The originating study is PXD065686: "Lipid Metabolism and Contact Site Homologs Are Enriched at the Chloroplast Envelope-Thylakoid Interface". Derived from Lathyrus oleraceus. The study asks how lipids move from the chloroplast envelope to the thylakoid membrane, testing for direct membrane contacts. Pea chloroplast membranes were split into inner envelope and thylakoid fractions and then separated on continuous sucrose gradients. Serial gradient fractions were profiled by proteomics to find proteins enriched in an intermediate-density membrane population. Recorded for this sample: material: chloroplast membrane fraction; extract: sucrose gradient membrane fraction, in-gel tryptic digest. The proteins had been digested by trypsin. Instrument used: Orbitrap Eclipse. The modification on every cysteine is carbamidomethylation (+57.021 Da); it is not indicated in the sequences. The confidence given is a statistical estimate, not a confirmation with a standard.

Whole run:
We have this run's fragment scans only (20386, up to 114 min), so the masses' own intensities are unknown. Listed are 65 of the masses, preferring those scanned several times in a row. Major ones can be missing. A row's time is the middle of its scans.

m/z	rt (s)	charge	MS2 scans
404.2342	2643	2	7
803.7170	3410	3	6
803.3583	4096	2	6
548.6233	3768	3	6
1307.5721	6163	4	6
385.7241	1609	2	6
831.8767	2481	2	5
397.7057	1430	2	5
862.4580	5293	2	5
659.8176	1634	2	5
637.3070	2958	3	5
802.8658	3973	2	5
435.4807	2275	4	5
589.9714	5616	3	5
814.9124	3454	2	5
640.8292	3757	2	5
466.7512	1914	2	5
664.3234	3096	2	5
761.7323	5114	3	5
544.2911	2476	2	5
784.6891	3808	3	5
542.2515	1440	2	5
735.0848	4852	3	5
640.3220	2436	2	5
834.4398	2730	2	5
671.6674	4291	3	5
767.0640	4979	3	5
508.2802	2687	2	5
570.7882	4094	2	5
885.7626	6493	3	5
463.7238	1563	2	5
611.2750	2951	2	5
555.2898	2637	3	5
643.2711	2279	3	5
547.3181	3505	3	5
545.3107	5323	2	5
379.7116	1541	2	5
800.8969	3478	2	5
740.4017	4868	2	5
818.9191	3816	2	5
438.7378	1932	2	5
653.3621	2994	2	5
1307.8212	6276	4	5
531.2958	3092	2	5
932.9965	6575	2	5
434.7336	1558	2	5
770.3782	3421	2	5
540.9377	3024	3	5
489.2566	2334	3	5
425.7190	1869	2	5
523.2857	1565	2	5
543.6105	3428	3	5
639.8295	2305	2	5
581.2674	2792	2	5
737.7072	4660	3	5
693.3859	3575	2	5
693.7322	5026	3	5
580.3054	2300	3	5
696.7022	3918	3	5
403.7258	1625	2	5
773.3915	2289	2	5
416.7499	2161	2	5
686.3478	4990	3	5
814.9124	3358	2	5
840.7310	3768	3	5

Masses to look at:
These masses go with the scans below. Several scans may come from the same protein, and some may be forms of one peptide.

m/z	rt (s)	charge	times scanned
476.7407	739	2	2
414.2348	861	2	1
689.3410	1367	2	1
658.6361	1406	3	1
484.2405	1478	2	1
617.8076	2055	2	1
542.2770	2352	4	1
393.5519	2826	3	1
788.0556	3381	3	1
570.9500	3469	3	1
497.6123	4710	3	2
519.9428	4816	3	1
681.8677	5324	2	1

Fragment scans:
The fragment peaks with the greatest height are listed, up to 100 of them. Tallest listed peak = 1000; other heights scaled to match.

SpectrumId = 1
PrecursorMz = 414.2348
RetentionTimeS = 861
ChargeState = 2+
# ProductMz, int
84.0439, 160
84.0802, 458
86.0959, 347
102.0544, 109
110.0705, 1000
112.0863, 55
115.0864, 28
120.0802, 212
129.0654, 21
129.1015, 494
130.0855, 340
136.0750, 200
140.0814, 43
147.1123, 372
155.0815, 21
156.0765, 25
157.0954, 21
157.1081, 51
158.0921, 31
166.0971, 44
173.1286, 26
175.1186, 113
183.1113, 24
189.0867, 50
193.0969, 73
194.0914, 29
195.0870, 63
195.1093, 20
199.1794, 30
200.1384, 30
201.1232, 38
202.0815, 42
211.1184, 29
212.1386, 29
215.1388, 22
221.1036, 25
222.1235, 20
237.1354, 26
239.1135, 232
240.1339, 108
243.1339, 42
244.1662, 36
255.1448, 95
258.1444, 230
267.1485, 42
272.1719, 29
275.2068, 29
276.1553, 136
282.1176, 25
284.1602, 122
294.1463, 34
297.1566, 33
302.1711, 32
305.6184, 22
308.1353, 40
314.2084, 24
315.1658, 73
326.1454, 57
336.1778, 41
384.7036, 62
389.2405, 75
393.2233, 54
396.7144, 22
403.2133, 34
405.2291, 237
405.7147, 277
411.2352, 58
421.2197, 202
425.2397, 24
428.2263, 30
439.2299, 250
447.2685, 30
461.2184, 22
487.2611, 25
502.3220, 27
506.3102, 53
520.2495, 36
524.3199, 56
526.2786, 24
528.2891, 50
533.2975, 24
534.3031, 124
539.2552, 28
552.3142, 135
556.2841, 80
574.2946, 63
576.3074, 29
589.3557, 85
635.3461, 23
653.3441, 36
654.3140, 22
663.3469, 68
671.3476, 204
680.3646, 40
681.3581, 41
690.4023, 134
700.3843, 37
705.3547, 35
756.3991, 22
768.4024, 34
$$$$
Peak annotations:
mz,ion
110.0705,H immonium
129.1015,y1-H2O
84.0802,K-NH3 immonium
147.1123,y1
86.0959,L/I immonium
130.0855,y1-NH3
439.2299,b4
405.2291,precursor-H2O 2+
239.1135,b2
258.1444,y2-H2O
421.2197,b4-H2O
84.0439,E-H2O immonium
276.1553,y2
552.3142,b5
690.4023,y6
534.3031,b5-H2O
284.1602,internal-TSL-H2O
102.0544,E immonium
589.3557,y5
389.2405,y3
663.3469,b6-H2O
411.2352,a4
326.1454,b3
524.3199,a5
189.0867,internal-TS
243.1339,internal-LE
681.3581,b6
308.1353,b3-H2O
201.1232,internal-SL
302.1711,internal-TSL
211.1184,a2
502.3220,y4
173.1286,internal-SL-CO
221.1036,b2-H2O
183.1113,internal-SL-H2O
314.2084,internal-SLL
215.1388,internal-LE-CO
Best match: HTSLLEK
Confidence: near certain, 99%
Next best: none
Protein: Dehydrin (KIW84_050139, A0A9D5AE83)

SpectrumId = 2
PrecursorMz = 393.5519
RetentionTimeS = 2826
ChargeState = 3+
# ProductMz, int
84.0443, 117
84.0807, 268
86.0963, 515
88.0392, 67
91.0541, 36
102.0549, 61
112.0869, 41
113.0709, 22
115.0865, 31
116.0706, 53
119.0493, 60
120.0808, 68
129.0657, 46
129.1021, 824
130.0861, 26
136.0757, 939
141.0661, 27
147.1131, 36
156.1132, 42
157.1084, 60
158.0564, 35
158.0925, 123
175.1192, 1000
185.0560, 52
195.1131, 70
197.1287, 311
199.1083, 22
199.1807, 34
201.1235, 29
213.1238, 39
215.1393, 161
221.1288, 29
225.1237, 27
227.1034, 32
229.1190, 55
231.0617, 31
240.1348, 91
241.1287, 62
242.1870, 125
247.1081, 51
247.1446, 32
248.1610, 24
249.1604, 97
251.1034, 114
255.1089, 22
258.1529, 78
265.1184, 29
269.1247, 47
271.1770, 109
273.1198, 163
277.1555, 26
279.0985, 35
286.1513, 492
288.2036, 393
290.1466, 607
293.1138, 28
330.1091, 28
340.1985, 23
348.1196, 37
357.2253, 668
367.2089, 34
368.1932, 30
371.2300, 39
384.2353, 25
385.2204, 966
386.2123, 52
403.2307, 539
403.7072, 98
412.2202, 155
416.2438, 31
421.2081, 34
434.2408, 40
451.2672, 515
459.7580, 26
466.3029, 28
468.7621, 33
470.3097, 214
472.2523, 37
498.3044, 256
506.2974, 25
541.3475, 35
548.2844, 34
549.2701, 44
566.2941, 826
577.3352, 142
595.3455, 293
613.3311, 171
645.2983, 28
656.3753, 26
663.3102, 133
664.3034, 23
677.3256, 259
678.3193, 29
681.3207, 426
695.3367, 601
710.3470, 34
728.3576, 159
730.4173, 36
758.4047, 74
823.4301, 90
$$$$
Peak annotations:
mz,ion
175.1192,y1
385.2204,y3-H2O
136.0757,Y immonium
566.2941,y4
290.1466,y2
695.3367,y5
403.2307,y3
86.0963,L/I immonium
595.3455,b5-H2O
84.0807,K-NH3 immonium
677.3256,y5-H2O
273.1198,y2-NH3
215.1393,a2
412.2202,y6 2+
242.1870,internal-LK
158.0925,y1-NH3
84.0443,E-H2O immonium
403.7072,y6-NH3 2+
249.1604,internal-YI-CO
823.4301,y6
758.4047,b6-H2O
88.0392,D immonium
102.0549,a1
157.1084,y1-H2O
229.1190,internal-ID
549.2701,y4-NH3
112.0869,R-NH3 immonium
371.2300,internal-LKE
548.2844,y4-H2O
421.2081,internal-KEY
468.7621,y7 2+
265.1184,internal-EY-CO
201.1235,internal-ID-CO
466.3029,b4-H2O
293.1138,internal-EY
225.1237,b2-H2O
277.1555,internal-YI
459.7580,y7-H2O 2+
Best match: ELLKEYIDR
Confidence: near certain, 99%
Next best: none
Protein: Protein THYLAKOID FORMATION1 (KIW84_075194, A0A9D5A1L5)
Further peaks fit a co-eluting peptide: REVLDDYLR [z=3] - b2 286.1513, y2 288.2036, y3 451.2672, b4 498.3044, b5 613.3311, y5 681.3207, b6 728.3576

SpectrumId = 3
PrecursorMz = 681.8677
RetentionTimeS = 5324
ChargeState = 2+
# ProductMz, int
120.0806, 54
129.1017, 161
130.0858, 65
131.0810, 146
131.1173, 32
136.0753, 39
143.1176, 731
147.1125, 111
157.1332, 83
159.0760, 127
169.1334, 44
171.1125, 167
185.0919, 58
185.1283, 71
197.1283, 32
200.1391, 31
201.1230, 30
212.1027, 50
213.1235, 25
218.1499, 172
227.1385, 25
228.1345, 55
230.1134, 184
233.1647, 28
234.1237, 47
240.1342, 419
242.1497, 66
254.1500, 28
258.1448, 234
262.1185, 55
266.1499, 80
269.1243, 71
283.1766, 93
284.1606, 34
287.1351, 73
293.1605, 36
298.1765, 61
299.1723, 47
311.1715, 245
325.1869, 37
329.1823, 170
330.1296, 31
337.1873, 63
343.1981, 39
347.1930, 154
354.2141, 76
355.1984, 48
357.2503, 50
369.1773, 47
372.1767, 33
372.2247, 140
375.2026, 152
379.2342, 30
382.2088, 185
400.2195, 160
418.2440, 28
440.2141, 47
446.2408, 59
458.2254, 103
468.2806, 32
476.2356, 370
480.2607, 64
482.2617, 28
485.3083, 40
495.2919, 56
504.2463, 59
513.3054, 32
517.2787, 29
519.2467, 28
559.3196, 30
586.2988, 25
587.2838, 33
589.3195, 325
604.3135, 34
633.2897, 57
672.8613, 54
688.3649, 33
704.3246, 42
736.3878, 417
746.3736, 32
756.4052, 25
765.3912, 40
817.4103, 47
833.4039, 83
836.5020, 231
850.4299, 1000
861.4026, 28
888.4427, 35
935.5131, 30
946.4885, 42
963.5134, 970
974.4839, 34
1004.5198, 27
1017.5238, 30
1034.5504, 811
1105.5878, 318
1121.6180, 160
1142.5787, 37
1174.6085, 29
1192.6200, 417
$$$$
Peak annotations:
mz,ion
850.4299,y7
963.5134,y8
1034.5504,y9
143.1176,a2
240.1342,b3-H2O
736.3878,y6
1192.6200,y11
476.2356,y4
589.3195,y5
1105.5878,y10
311.1715,b4-H2O
258.1448,b3
382.2088,b5-H2O
230.1134,internal-SAA
218.1499,y2
329.1823,b4
171.1125,b2
129.1017,y1-H2O
400.2195,b5
347.1930,y3
375.2026,internal-LNF
131.0810,internal-SA-CO
372.2247,a5
159.0760,internal-SA
147.1125,y1
458.2254,y4-H2O
833.4039,y7-NH3
157.1332,internal-AL-CO
185.1283,internal-AL
130.0858,y1-NH3
446.2408,internal-ALNF
504.2463,internal-NFIE
495.2919,b6-H2O
228.1345,internal-LN
262.1185,internal-NF
120.0806,F immonium
672.8613,precursor-H2O 2+
212.1027,internal-SAA-H2O
234.1237,internal-NF-CO
299.1723,internal-ALN
946.4885,y8-NH3
485.3083,a6
343.1981,internal-LSAA
372.1767,internal-IEE
513.3054,b6
200.1391,y2-H2O
330.1296,internal-EEA
1017.5238,y9-NH3
201.1230,y2-NH3
1174.6085,y11-H2O
482.2617,y8 2+
519.2467,internal-FIEE
756.4052,b8-H2O
Best match: GLSAALNFIEEAK
Confidence: near certain, 99%
Next best: none
Protein: Thylakoid lumenal 29 kDa protein (KIW84_022219, A0A9D4YA34)

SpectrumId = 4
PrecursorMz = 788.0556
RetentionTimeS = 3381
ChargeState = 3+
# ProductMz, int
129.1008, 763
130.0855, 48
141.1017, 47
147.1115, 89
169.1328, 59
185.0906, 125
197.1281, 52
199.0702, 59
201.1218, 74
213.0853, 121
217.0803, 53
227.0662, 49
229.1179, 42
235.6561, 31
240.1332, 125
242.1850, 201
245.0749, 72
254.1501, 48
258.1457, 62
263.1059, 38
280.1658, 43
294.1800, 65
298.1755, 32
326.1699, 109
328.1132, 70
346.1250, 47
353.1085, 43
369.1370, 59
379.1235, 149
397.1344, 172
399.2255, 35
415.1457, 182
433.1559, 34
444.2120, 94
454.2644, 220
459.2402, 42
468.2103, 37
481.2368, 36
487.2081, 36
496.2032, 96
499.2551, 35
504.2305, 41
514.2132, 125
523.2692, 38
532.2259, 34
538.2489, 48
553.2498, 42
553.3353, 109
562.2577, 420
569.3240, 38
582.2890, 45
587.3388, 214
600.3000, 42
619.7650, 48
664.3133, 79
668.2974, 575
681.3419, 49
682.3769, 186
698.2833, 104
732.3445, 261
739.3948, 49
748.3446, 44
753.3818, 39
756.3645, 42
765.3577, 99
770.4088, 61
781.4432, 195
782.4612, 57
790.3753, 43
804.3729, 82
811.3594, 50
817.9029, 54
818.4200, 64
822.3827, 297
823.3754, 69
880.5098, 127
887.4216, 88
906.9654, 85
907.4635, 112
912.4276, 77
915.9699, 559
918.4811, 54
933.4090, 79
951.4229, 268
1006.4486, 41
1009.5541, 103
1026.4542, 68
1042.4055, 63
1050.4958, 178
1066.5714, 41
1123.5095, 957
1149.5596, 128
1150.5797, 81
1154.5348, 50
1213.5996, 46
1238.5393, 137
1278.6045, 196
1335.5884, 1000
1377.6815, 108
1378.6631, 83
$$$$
Peak annotations:
mz,ion
129.1008,y1-H2O
915.9699,y17 2+
822.3827,y8
951.4229,y9
454.2644,internal-PVEK
1278.6045,y12
682.3769,internal-PVEKVE
415.1457,b4-H2O
1050.4958,y10
1149.5596,y11
514.2132,b5-H2O
907.4635,y17-NH3 2+
326.1699,internal-PVE
553.3353,internal-PVEKV
1377.6815,y13
765.3577,y7
147.1115,y1
906.9654,y17-H2O 2+
804.3729,y8-H2O
664.3133,y6
933.4090,y9-H2O
245.0749,b2
328.1132,b3-H2O
258.1457,y2-H2O
817.9029,y15 2+
217.0803,a2
227.0662,b2-H2O
130.0855,y1-NH3
346.1250,b3
1213.5996,b11
748.3446,y7-NH3
504.2305,a5
753.3818,y14 2+
532.2259,b5
433.1559,b4
Best match: EDTSVPVEKVEVVEGTTGTEEK
Confidence: near certain, 99%
Next best: none
Protein: Dehydrin (KIW84_050139, A0A9D5AE83)

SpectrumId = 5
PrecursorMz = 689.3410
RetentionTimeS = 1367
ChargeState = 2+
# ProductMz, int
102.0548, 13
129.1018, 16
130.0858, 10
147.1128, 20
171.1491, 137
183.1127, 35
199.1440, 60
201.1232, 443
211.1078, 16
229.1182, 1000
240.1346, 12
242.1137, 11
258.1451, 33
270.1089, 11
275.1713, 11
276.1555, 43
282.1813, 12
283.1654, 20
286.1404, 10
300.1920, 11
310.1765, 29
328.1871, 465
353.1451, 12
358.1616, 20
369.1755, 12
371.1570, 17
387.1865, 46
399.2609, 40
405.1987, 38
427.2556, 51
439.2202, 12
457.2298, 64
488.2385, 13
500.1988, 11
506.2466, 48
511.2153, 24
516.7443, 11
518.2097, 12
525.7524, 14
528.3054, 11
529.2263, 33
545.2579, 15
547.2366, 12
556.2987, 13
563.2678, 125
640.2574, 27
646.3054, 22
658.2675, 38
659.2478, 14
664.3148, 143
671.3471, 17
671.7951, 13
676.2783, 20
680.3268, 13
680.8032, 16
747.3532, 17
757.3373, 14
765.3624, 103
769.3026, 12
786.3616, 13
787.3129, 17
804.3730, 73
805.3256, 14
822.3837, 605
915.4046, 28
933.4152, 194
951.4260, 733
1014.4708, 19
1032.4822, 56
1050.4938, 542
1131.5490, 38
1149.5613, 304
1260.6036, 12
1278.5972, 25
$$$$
Compared with scan 4, this peptide measures about 984.48 Da lighter. The peaks in common include that scan's y1, y6, y7, y8, y9, y10, y11 and y12. Moved by the same mass: that scan's b11 to 229.1182 (b2 here).
Peak annotations:
mz,ion
229.1182,b2
951.4260,y9
822.3837,y8
1050.4938,y10
328.1871,b3
201.1232,a2
1149.5613,y11
933.4152,y9-H2O
664.3148,y6
171.1491,internal-VV-CO
563.2678,y5
765.3624,y7
804.3730,y8-H2O
457.2298,internal-EVVE
199.1440,internal-VV
1032.4822,y10-H2O
427.2556,b4
506.2466,y4
387.1865,y3-H2O
276.1555,y2
399.2609,a4
405.1987,y3
1131.5490,y11-H2O
258.1451,y2-H2O
310.1765,b3-H2O
1278.5972,y12
646.3054,y6-H2O
147.1128,y1
747.3532,y7-H2O
129.1018,y1-H2O
211.1078,b2-H2O
545.2579,y5-H2O
525.7524,y10 2+
102.0548,E immonium
488.2385,y4-H2O
556.2987,b5
1260.6036,y12-H2O
300.1920,a3
516.7443,y10-H2O 2+
528.3054,a5
286.1404,internal-VEG
130.0858,y1-NH3
Best match: VEVVEGTTGTEEK
Confidence: near certain, 99%
Next best: none
Protein: Dehydrin (KIW84_050139, A0A9D5AE83)

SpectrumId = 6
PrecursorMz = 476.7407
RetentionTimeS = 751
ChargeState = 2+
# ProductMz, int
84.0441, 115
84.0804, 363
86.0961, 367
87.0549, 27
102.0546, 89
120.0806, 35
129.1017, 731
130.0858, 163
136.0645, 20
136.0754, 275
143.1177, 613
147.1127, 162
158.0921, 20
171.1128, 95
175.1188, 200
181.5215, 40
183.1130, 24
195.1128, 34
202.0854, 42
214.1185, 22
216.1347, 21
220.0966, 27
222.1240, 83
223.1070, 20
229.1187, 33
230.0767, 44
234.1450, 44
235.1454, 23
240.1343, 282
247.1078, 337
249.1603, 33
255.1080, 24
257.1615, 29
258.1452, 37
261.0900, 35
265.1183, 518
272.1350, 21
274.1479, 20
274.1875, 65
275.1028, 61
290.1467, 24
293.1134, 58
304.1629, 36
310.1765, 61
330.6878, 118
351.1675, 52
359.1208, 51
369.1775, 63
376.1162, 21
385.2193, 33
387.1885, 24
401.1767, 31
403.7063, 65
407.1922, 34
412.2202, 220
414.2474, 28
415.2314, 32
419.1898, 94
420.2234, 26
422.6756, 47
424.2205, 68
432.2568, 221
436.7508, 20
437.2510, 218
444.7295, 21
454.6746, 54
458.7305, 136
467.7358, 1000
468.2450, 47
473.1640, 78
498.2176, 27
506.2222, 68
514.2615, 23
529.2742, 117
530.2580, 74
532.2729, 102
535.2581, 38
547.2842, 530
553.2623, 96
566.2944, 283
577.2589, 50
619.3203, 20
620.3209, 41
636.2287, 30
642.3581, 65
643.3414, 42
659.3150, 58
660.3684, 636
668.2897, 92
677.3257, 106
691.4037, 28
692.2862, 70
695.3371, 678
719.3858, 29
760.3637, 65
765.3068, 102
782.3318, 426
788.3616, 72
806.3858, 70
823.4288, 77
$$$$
Peak annotations:
mz,ion
467.7358,precursor-H2O 2+
129.1017,y1-H2O
660.3684,y5
547.2842,y4
265.1183,a2
86.0961,L/I immonium
84.0804,K-NH3 immonium
136.0754,Y immonium
432.2568,y3
412.2202,y6 2+
130.0858,y1-NH3
147.1127,y1
330.6878,y5 2+
529.2742,y4-H2O
84.0441,E-H2O immonium
677.3257,b5
102.0546,a1
823.4288,y6
530.2580,y4-NH3
788.3616,b6-H2O
642.3581,y5-H2O
403.7063,y6-NH3 2+
275.1028,b2-H2O
659.3150,b5-H2O
293.1134,b2
643.3414,y5-NH3
258.1452,y2-H2O
385.2193,internal-IDR
229.1187,internal-ID
415.2314,y3-NH3
401.1767,internal-DRE
414.2474,y3-H2O
514.2615,internal-IDRE
272.1350,internal-DR
274.1479,y4 2+
Best match: EYIDREK
Confidence: near certain, 99%
Next best: none
Protein: Protein THYLAKOID FORMATION1 (KIW84_075194, A0A9D5A1L5)
Further peaks fit a co-eluting peptide: AVNDENYK [z=2] - b2 171.1128, y2 310.1765, y3 424.2205, y4 553.2623, y5 668.2897, y6 782.3318

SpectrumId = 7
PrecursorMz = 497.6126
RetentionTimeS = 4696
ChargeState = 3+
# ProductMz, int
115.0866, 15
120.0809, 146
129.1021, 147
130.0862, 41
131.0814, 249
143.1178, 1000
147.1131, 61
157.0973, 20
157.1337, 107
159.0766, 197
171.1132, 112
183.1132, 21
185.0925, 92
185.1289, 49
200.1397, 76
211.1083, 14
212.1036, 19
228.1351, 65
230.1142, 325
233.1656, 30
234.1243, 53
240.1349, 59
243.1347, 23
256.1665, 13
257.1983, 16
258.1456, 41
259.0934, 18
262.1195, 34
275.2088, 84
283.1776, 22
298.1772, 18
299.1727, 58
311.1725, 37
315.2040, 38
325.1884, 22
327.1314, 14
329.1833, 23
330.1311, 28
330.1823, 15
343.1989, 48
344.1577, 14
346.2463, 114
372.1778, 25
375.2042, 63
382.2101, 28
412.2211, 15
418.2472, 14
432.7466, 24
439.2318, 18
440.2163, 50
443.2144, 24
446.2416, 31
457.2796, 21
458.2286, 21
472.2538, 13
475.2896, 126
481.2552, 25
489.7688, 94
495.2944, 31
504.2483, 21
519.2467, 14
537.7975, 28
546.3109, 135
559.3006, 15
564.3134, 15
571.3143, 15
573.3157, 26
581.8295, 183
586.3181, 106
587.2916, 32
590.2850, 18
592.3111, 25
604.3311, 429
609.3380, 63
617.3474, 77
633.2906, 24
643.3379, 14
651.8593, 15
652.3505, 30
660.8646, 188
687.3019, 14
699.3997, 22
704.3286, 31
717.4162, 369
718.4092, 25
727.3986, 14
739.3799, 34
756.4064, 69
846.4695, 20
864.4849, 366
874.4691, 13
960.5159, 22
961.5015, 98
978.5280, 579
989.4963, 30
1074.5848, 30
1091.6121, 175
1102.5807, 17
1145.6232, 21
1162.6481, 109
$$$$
Against scan 3, this peptide measures about 128.10 Da heavier. The peaks in common include that scan's b2, b3, b4 and y1. Moved by the same mass: that scan's y2 to 346.2463 (y3 here), y3 to 475.2896 (y4 here), y4 to 604.3311 (y5 here), y5 to 717.4162 (y6 here), y6 to 864.4849 (y7 here).
Peak annotations:
mz,ion
143.1178,a2
978.5280,y8
604.3311,y5
717.4162,y6
864.4849,y7
230.1142,internal-SAA
131.0814,internal-SA-CO
159.0766,internal-SA
660.8646,y12 2+
581.8295,y10 2+
1091.6121,y9
129.1021,y1-H2O
120.0809,F immonium
546.3109,y9 2+
475.2896,y4
346.2463,y3
171.1132,b2
1162.6481,y10
157.1337,internal-AL-CO
586.3181,y5-H2O
961.5015,y8-NH3
489.7688,y8 2+
275.2088,y2
617.3474,y11 2+
200.1397,internal-AK
756.4064,b8-H2O
228.1351,internal-LN
609.3380,b7-H2O
375.2042,internal-LNF
147.1131,y1
240.1349,b3-H2O
299.1727,internal-ALN
234.1243,internal-NF-CO
185.1289,internal-AL
343.1989,internal-LSAA
130.0862,y1-NH3
258.1456,b3
311.1725,b4-H2O
262.1195,internal-NF
446.2416,internal-ALNF
495.2944,b6-H2O
652.3505,y12-NH3 2+
1074.5848,y9-NH3
382.2101,b5-H2O
537.7975,y9-NH3 2+
330.1311,internal-EEA
573.3157,y10-NH3 2+
481.2552,y8-NH3 2+
372.1778,internal-IEE
432.7466,y7 2+
443.2144,internal-IEEA
329.1833,b4
243.1347,internal-IE
960.5159,y8-H2O
699.3997,y6-H2O
457.2796,y4-H2O
504.2483,internal-NFIE
458.2286,internal-EEAK
1145.6232,y10-NH3
846.4695,y7-H2O
212.1036,internal-SAA-H2O
259.0934,internal-EE
257.1983,y2-H2O
651.8593,y12-H2O 2+
519.2467,internal-FIEE
256.1665,internal-AAL
Best match: GLSAALNFIEEAKK
Confidence: near certain, 99%
Next best: none
Protein: Thylakoid lumenal 29 kDa protein (KIW84_022219, A0A9D4YA34)

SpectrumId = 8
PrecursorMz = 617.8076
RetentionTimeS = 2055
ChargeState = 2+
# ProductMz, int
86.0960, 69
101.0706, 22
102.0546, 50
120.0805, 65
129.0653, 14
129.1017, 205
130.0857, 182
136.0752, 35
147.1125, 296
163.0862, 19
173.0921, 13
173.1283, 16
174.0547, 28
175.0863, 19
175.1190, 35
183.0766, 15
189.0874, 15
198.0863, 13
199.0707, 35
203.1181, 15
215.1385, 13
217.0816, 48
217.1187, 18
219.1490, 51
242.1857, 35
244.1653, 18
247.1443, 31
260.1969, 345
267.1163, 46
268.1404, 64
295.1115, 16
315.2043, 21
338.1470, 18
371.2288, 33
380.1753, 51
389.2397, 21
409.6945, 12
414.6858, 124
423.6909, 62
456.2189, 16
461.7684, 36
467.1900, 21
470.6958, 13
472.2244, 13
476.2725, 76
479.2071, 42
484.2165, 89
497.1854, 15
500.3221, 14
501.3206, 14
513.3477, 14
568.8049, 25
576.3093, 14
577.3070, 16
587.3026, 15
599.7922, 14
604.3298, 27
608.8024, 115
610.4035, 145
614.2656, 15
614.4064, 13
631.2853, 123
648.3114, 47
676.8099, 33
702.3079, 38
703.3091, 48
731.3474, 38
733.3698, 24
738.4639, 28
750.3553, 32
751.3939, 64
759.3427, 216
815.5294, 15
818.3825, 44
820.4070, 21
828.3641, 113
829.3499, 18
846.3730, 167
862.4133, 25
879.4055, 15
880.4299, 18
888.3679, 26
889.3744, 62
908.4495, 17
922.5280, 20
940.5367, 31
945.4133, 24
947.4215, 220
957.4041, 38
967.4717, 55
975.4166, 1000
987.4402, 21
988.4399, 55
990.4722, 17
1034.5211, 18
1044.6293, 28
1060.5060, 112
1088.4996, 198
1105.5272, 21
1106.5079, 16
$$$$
Peak annotations:
mz,ion
975.4166,b8
260.1969,y2
147.1125,y1
947.4215,a8
759.3427,b6
129.1017,y1-H2O
1088.4996,b9
130.0857,y1-NH3
846.3730,b7
414.6858,b7-H2O 2+
631.2853,b5
608.8024,precursor-H2O 2+
828.3641,b7-H2O
1060.5060,a9
484.2165,b4
476.2725,y4
86.0960,L/I immonium
120.0805,F immonium
268.1404,b2
751.3939,y6
423.6909,b7 2+
967.4717,y8
380.1753,b6 2+
102.0546,E immonium
217.0816,internal-SE
818.3825,a7
479.2071,b8-H2O 2+
957.4041,b8-H2O
731.3474,a6
242.1857,y2-H2O
199.0707,internal-SE-H2O
371.2288,y3-H2O
604.3298,y5
101.0706,Q immonium
467.1900,b4-NH3
389.2397,y3
829.3499,b7-NH3
338.1470,b3-NH3
456.2189,a4
189.0874,internal-SE-CO
587.3026,y5-NH3
Best match: [Gln->pyro-Glu]-QRSEFQSEIK
Confidence: near certain, 99%
Next best: none
Protein: Thylakoid lumenal 29 kDa protein (KIW84_022219, A0A9D4YA34)

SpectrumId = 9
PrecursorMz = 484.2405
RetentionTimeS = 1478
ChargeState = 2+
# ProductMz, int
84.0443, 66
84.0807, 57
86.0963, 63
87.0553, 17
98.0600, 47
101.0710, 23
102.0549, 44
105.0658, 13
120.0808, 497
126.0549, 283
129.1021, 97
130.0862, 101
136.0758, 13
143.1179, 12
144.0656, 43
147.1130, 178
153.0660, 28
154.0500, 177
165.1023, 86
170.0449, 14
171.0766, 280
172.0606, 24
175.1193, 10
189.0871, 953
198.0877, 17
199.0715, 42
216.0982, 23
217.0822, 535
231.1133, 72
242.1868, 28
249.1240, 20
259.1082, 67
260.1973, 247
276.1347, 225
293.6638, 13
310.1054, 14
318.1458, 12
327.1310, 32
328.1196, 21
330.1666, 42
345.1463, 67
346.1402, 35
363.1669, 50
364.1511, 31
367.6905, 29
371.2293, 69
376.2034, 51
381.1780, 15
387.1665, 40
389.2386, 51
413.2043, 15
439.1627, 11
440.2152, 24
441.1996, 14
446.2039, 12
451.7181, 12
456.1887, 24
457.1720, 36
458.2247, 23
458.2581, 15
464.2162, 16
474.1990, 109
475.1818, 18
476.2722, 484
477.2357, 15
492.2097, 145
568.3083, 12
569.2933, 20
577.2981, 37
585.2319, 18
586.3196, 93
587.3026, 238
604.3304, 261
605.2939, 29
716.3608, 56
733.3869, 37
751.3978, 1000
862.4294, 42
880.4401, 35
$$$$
Compared with scan 8, this peptide measures about 267.13 Da lighter. Recurring here: that scan's y1, y2, y3, y4, y5 and y6. Moved by the same mass: that scan's b4 to 217.0822 (b2 here), b5 to 364.1511 (b3 here), b6 to 492.2097 (b4 here).
Peak annotations:
mz,ion
751.3978,y6
189.0871,a2
217.0822,b2
120.0808,F immonium
476.2722,y4
604.3304,y5
260.1973,y2
587.3026,y5-NH3
276.1347,internal-FQ
147.1130,y1
492.2097,b4
474.1990,b4-H2O
130.0862,y1-NH3
129.1021,y1-H2O
586.3196,y5-H2O
371.2293,y3-H2O
84.0443,E-H2O immonium
86.0963,L/I immonium
84.0807,K-NH3 immonium
389.2386,y3
376.2034,y6 2+
363.1669,internal-FQS
102.0549,E immonium
199.0715,b2-H2O
862.4294,y7-H2O
330.1666,internal-SEI
733.3869,y6-H2O
346.1402,b3-H2O
880.4401,y7
364.1511,b3
367.6905,y6-NH3 2+
242.1868,y2-H2O
458.2247,internal-QSEI
216.0982,internal-QS
101.0710,Q immonium
475.1818,b4-NH3
198.0877,internal-QS-H2O
464.2162,a4
458.2581,y4-H2O
293.6638,y5-H2O 2+
Best match: SEFQSEIK
Confidence: near certain, 99%
Next best: none
Protein: Thylakoid lumenal 29 kDa protein (KIW84_022219, A0A9D4YA34)

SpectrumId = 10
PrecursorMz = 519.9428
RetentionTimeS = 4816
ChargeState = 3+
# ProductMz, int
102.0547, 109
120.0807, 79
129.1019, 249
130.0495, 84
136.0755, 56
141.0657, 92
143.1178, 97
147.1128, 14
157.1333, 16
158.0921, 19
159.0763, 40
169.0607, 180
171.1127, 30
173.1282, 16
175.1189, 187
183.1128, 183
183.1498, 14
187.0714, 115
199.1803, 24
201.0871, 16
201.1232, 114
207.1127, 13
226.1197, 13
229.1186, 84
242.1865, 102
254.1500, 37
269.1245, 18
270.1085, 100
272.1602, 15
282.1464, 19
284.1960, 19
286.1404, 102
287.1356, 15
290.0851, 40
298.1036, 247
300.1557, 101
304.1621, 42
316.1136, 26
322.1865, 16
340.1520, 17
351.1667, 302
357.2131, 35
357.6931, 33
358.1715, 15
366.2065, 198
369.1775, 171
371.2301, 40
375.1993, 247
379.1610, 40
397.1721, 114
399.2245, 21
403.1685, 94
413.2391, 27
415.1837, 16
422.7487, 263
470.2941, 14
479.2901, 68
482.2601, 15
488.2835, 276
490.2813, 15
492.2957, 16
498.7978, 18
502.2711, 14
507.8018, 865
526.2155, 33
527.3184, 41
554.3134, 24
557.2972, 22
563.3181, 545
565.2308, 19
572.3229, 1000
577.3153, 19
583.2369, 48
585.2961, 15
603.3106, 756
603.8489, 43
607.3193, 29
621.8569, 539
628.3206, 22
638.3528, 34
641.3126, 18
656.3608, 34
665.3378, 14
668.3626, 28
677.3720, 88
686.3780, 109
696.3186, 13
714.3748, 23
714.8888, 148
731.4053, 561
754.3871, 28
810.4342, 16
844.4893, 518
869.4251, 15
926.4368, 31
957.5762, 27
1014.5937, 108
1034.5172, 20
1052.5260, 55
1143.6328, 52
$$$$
Peak annotations:
mz,ion
572.3229,y10 2+
507.8018,y9 2+
603.3106,y5
731.4053,y6
563.3181,y10-H2O 2+
621.8569,y11 2+
844.4893,y7
488.2835,y4
422.7487,y7 2+
298.1036,b3-H2O
375.1993,y3
366.2065,y6 2+
175.1189,y1
169.0607,b2-H2O
714.8888,y13 2+
187.0714,b2
397.1721,b4-H2O
201.1232,internal-EV-CO
102.0547,a1
686.3780,y12 2+
1014.5937,y9
242.1865,internal-LK
286.1404,internal-GEV
300.1557,internal-EGI
143.1178,internal-GI-CO
677.3720,y12-H2O 2+
229.1186,internal-EV
479.2901,y8 2+
1052.5260,b10-H2O
1143.6328,y10
583.2369,b6-H2O
304.1621,y2
159.0763,a2
357.2131,internal-LKD
526.2155,b5-H2O
357.6931,y6-NH3 2+
171.1127,internal-GI
957.5762,y8
413.2391,internal-EGIL
316.1136,b3
714.3748,y6-NH3
399.2245,internal-VEGI
282.1464,internal-EGI-H2O
158.0921,y1-NH3
284.1960,internal-GIL
498.7978,y9-H2O 2+
201.0871,internal-AE
415.1837,b4
585.2961,y5-H2O
287.1356,y2-NH3
358.1715,y3-NH3
470.2941,internal-ILKD
696.3186,b7-H2O
Best match: EGEVEGILKDIAER
Confidence: near certain, 99%
Next best: none
Protein: Protein THYLAKOID FORMATION1 (KIW84_075194, A0A9D5A1L5)

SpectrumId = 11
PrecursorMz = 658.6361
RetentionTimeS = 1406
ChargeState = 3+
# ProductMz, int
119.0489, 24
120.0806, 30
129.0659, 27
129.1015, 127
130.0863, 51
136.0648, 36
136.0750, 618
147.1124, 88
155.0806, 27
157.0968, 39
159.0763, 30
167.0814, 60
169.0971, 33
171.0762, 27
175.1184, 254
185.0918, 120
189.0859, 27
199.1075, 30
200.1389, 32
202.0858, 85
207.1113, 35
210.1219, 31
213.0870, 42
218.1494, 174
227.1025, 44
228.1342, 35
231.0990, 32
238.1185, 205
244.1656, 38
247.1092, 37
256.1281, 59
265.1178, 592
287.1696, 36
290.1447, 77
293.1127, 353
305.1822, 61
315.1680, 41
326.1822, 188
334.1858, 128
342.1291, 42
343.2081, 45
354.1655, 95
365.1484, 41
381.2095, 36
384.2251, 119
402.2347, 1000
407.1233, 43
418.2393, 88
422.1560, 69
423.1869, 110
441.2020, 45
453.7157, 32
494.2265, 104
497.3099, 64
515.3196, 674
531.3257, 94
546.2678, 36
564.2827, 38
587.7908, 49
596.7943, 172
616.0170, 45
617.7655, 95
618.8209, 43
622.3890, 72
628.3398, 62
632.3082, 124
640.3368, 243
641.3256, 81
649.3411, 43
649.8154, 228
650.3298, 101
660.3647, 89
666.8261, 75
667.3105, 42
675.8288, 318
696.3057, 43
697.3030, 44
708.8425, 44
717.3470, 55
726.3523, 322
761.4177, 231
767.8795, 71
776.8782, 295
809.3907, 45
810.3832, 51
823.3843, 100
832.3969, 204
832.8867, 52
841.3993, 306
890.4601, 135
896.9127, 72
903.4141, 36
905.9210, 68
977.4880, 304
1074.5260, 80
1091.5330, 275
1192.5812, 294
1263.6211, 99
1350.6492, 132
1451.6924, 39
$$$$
Peak annotations:
mz,ion
136.0750,Y immonium
265.1178,a2
293.1127,b2
726.3523,y13 2+
675.8288,y12 2+
841.3993,y15 2+
977.4880,y8
776.8782,y14 2+
1192.5812,y10
1091.5330,y9
175.1184,y1
761.4177,y6
832.3969,y15-H2O 2+
596.7943,y10 2+
890.4601,y7
1350.6492,y12
632.3082,y11 2+
1263.6211,y11
531.3257,y4
660.3647,y5
418.2393,y3
290.1447,y2
666.8261,y12-H2O 2+
896.9127,y16-H2O 2+
767.8795,y14-H2O 2+
422.1560,b3
905.9210,y16 2+
717.3470,y13-H2O 2+
832.8867,y15-NH3 2+
587.7908,y10-H2O 2+
213.0870,internal-ET-H2O
667.3105,y12-NH3 2+
1451.6924,y13
546.2678,y9 2+
381.2095,y6 2+
231.0990,internal-ET
159.0763,internal-SA
171.0762,internal-TS-H2O
189.0859,internal-TS
Best match: YEETTSATNSETEIKDR
Confidence: near certain, 99%
Next best: none
Protein: Dehydrin (KIW84_050139, A0A9D5AE83)

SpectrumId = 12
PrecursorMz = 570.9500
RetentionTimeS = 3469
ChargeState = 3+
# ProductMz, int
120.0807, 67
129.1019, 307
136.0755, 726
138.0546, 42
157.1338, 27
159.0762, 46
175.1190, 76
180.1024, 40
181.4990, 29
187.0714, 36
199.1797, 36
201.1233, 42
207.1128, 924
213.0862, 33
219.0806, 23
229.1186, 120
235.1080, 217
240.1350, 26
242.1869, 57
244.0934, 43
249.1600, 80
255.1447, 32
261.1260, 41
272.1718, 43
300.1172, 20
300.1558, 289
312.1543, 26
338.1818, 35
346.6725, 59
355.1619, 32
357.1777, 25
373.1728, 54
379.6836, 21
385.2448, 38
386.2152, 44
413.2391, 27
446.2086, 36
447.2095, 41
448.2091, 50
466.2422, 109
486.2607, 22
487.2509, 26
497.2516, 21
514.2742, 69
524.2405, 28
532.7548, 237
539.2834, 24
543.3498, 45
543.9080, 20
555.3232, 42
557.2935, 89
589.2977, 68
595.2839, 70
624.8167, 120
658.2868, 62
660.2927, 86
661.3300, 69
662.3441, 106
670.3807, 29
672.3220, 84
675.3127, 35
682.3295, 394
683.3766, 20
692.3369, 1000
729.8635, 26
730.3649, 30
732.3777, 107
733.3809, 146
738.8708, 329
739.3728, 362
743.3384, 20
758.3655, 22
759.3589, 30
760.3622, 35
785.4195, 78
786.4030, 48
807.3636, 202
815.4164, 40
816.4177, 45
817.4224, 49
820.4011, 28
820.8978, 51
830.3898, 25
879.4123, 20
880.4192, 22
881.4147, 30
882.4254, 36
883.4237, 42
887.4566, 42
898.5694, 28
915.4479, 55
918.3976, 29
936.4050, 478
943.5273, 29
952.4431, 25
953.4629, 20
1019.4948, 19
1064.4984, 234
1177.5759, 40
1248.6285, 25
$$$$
Peak annotations:
mz,ion
692.3369,y5
207.1128,a2
136.0755,Y immonium
936.4050,y7
682.3295,y11 2+
739.3728,y12 2+ isotope
738.8708,y12 2+
300.1558,internal-IDA
532.7548,y8 2+
1064.4984,y8
235.1080,b2
807.3636,y6
229.1186,internal-ID
624.8167,y10 2+
466.2422,y3
175.1190,y1
595.2839,y4
589.2977,y9 2+
346.6725,y5 2+
242.1869,internal-LK
373.1728,internal-KED
820.8978,y13 2+ isotope
159.0762,internal-DA-CO
201.1233,internal-ID-CO
887.4566,b8-NH3
1177.5759,y9
187.0714,internal-DA
338.1818,y2
675.3127,y5-NH3
213.0862,internal-DP
355.1619,internal-PEQ
730.3649,y12-NH3 2+
918.3976,y7-H2O
524.2405,y8-NH3 2+
820.4011,y13 2+
413.2391,internal-IDAL
729.8635,y12-H2O 2+
1248.6285,y10
1019.4948,b9
Best match: AYIDALKEDPEQYR
Confidence: near certain, 99%
Next best: none
Protein: Protein THYLAKOID FORMATION1 (KIW84_075194, A0A9D5A1L5) (or a close relative)
Further peaks fit a co-eluting peptide: IM[Oxidation]ANPDVAM[Oxidation]AFQNPR [z=3] - b2 261.1260, y2 272.1718, y3 386.2152, b4 446.2086, y4 514.2742, b6 658.2868, y6 732.3777, y7 879.4123

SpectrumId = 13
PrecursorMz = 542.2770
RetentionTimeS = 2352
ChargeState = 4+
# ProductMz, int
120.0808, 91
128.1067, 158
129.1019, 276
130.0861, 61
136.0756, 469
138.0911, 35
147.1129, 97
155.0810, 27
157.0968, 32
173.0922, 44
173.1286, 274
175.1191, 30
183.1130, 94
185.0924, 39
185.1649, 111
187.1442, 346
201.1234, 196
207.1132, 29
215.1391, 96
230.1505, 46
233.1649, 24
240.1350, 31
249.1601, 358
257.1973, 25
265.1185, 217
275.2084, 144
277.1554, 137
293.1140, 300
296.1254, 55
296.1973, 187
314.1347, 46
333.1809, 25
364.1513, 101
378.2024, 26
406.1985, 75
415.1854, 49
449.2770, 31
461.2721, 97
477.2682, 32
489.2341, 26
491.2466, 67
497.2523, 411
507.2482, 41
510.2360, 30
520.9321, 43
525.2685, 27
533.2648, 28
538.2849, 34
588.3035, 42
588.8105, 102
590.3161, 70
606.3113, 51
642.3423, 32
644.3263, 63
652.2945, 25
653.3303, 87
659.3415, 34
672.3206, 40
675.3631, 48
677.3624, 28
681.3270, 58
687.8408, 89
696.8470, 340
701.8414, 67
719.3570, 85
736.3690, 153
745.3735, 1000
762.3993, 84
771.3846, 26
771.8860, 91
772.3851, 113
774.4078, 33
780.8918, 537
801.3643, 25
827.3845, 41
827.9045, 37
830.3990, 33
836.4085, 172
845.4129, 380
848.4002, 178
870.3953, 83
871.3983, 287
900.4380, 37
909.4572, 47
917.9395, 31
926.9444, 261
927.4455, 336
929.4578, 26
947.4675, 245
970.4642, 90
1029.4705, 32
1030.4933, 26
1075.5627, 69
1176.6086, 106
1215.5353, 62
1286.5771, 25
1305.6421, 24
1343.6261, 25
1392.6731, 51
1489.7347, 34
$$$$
Peak annotations:
mz,ion
745.3735,y13 2+
780.8918,y14 2+
136.0756,Y immonium
497.2523,y13 3+
845.4129,y15 2+
249.1601,internal-LY-CO
187.1442,internal-TL-CO
696.8470,y12 2+
927.4455,y16 2+ isotope
293.1140,internal-YE
129.1019,y1-H2O
173.1286,a2
926.9444,y16 2+
947.4675,y8
265.1185,internal-YE-CO
201.1234,b2
296.1973,b3-H2O
848.4002,y7
836.4085,y15-H2O 2+
736.3690,y13-H2O 2+
275.2084,y2
277.1554,internal-LY
772.3851,y14-NH3 2+
1176.6086,y10
588.8105,y10 2+
364.1513,internal-YEA
147.1129,y1
461.2721,y4
215.1391,internal-TL
183.1130,b2-H2O
771.8860,y14-H2O 2+
687.8408,y12-H2O 2+
653.3303,y11 2+
719.3570,y6
406.1985,internal-LYE
590.3161,y5
1075.5627,y9
644.3263,y11-H2O 2+
130.0861,y1-NH3
296.1254,internal-PSE-H2O
606.3113,b5
415.1854,internal-PSET
314.1347,internal-PSE
230.1505,internal-TK
520.9321,y14 3+
588.3035,b5-H2O
507.2482,internal-TLYE
185.0924,internal-PS
659.3415,b6-H2O
538.2849,y9 2+
1489.7347,y13
774.4078,b7
157.0968,internal-PS-CO
477.2682,b4
642.3423,internal-PSETKV
449.2770,a4
917.9395,y16-H2O 2+
929.4578,y8-H2O
378.2024,internal-TLY
257.1973,y2-H2O
1305.6421,y11
Best match: VTLYEAPSETKVEEEGEKK
Confidence: near certain, 99%
Next best: none
Protein: Dehydrin (KIW84_050139, A0A9D5AE83)

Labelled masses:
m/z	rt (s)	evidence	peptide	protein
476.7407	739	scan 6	EYIDREK	Protein THYLAKOID FORMATION1 (A0A9D5A1L5)
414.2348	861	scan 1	HTSLLEK	Dehydrin (A0A9D5AE83)
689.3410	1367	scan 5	VEVVEGTTGTEEK	Dehydrin (A0A9D5AE83)
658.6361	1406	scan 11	YEETTSATNSETEIKDR	Dehydrin (A0A9D5AE83)
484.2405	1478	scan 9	SEFQSEIK	Thylakoid lumenal 29 kDa protein (A0A9D4YA34)
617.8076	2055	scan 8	[Gln->pyro-Glu]-QRSEFQSEIK	Thylakoid lumenal 29 kDa protein (A0A9D4YA34)
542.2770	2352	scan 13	VTLYEAPSETKVEEEGEKK	Dehydrin (A0A9D5AE83)
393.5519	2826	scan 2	ELLKEYIDR	Protein THYLAKOID FORMATION1 (A0A9D5A1L5)
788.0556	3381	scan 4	EDTSVPVEKVEVVEGTTGTEEK	Dehydrin (A0A9D5AE83)
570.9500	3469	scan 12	AYIDALKEDPEQYR	Protein THYLAKOID FORMATION1 (A0A9D5A1L5) (or a close relative)
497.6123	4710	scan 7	GLSAALNFIEEAKK	Thylakoid lumenal 29 kDa protein (A0A9D4YA34)
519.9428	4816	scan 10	EGEVEGILKDIAER	Protein THYLAKOID FORMATION1 (A0A9D5A1L5)
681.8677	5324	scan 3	GLSAALNFIEEAK	Thylakoid lumenal 29 kDa protein (A0A9D4YA34)

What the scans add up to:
- Scans 1, 4, 5, 11 and 13: 5 peptides of Dehydrin (KIW84_050139, A0A9D5AE83). These scans cover residues 9-25, 56-81 and 113-134 of its 216 residues.
- Scans 2, 6, 10 and 12: 4 peptides of Protein THYLAKOID FORMATION1 (KIW84_075194, A0A9D5A1L5). These scans cover residues 144-157, 182-195 and 260-270 of its 288 residues. 1 of the peptides could also come from a close relative.
- Scans 3, 7, 8 and 9: 4 peptides of Thylakoid lumenal 29 kDa protein (KIW84_022219, A0A9D4YA34). These scans cover residues 94-103 and 157-170 of its 353 residues.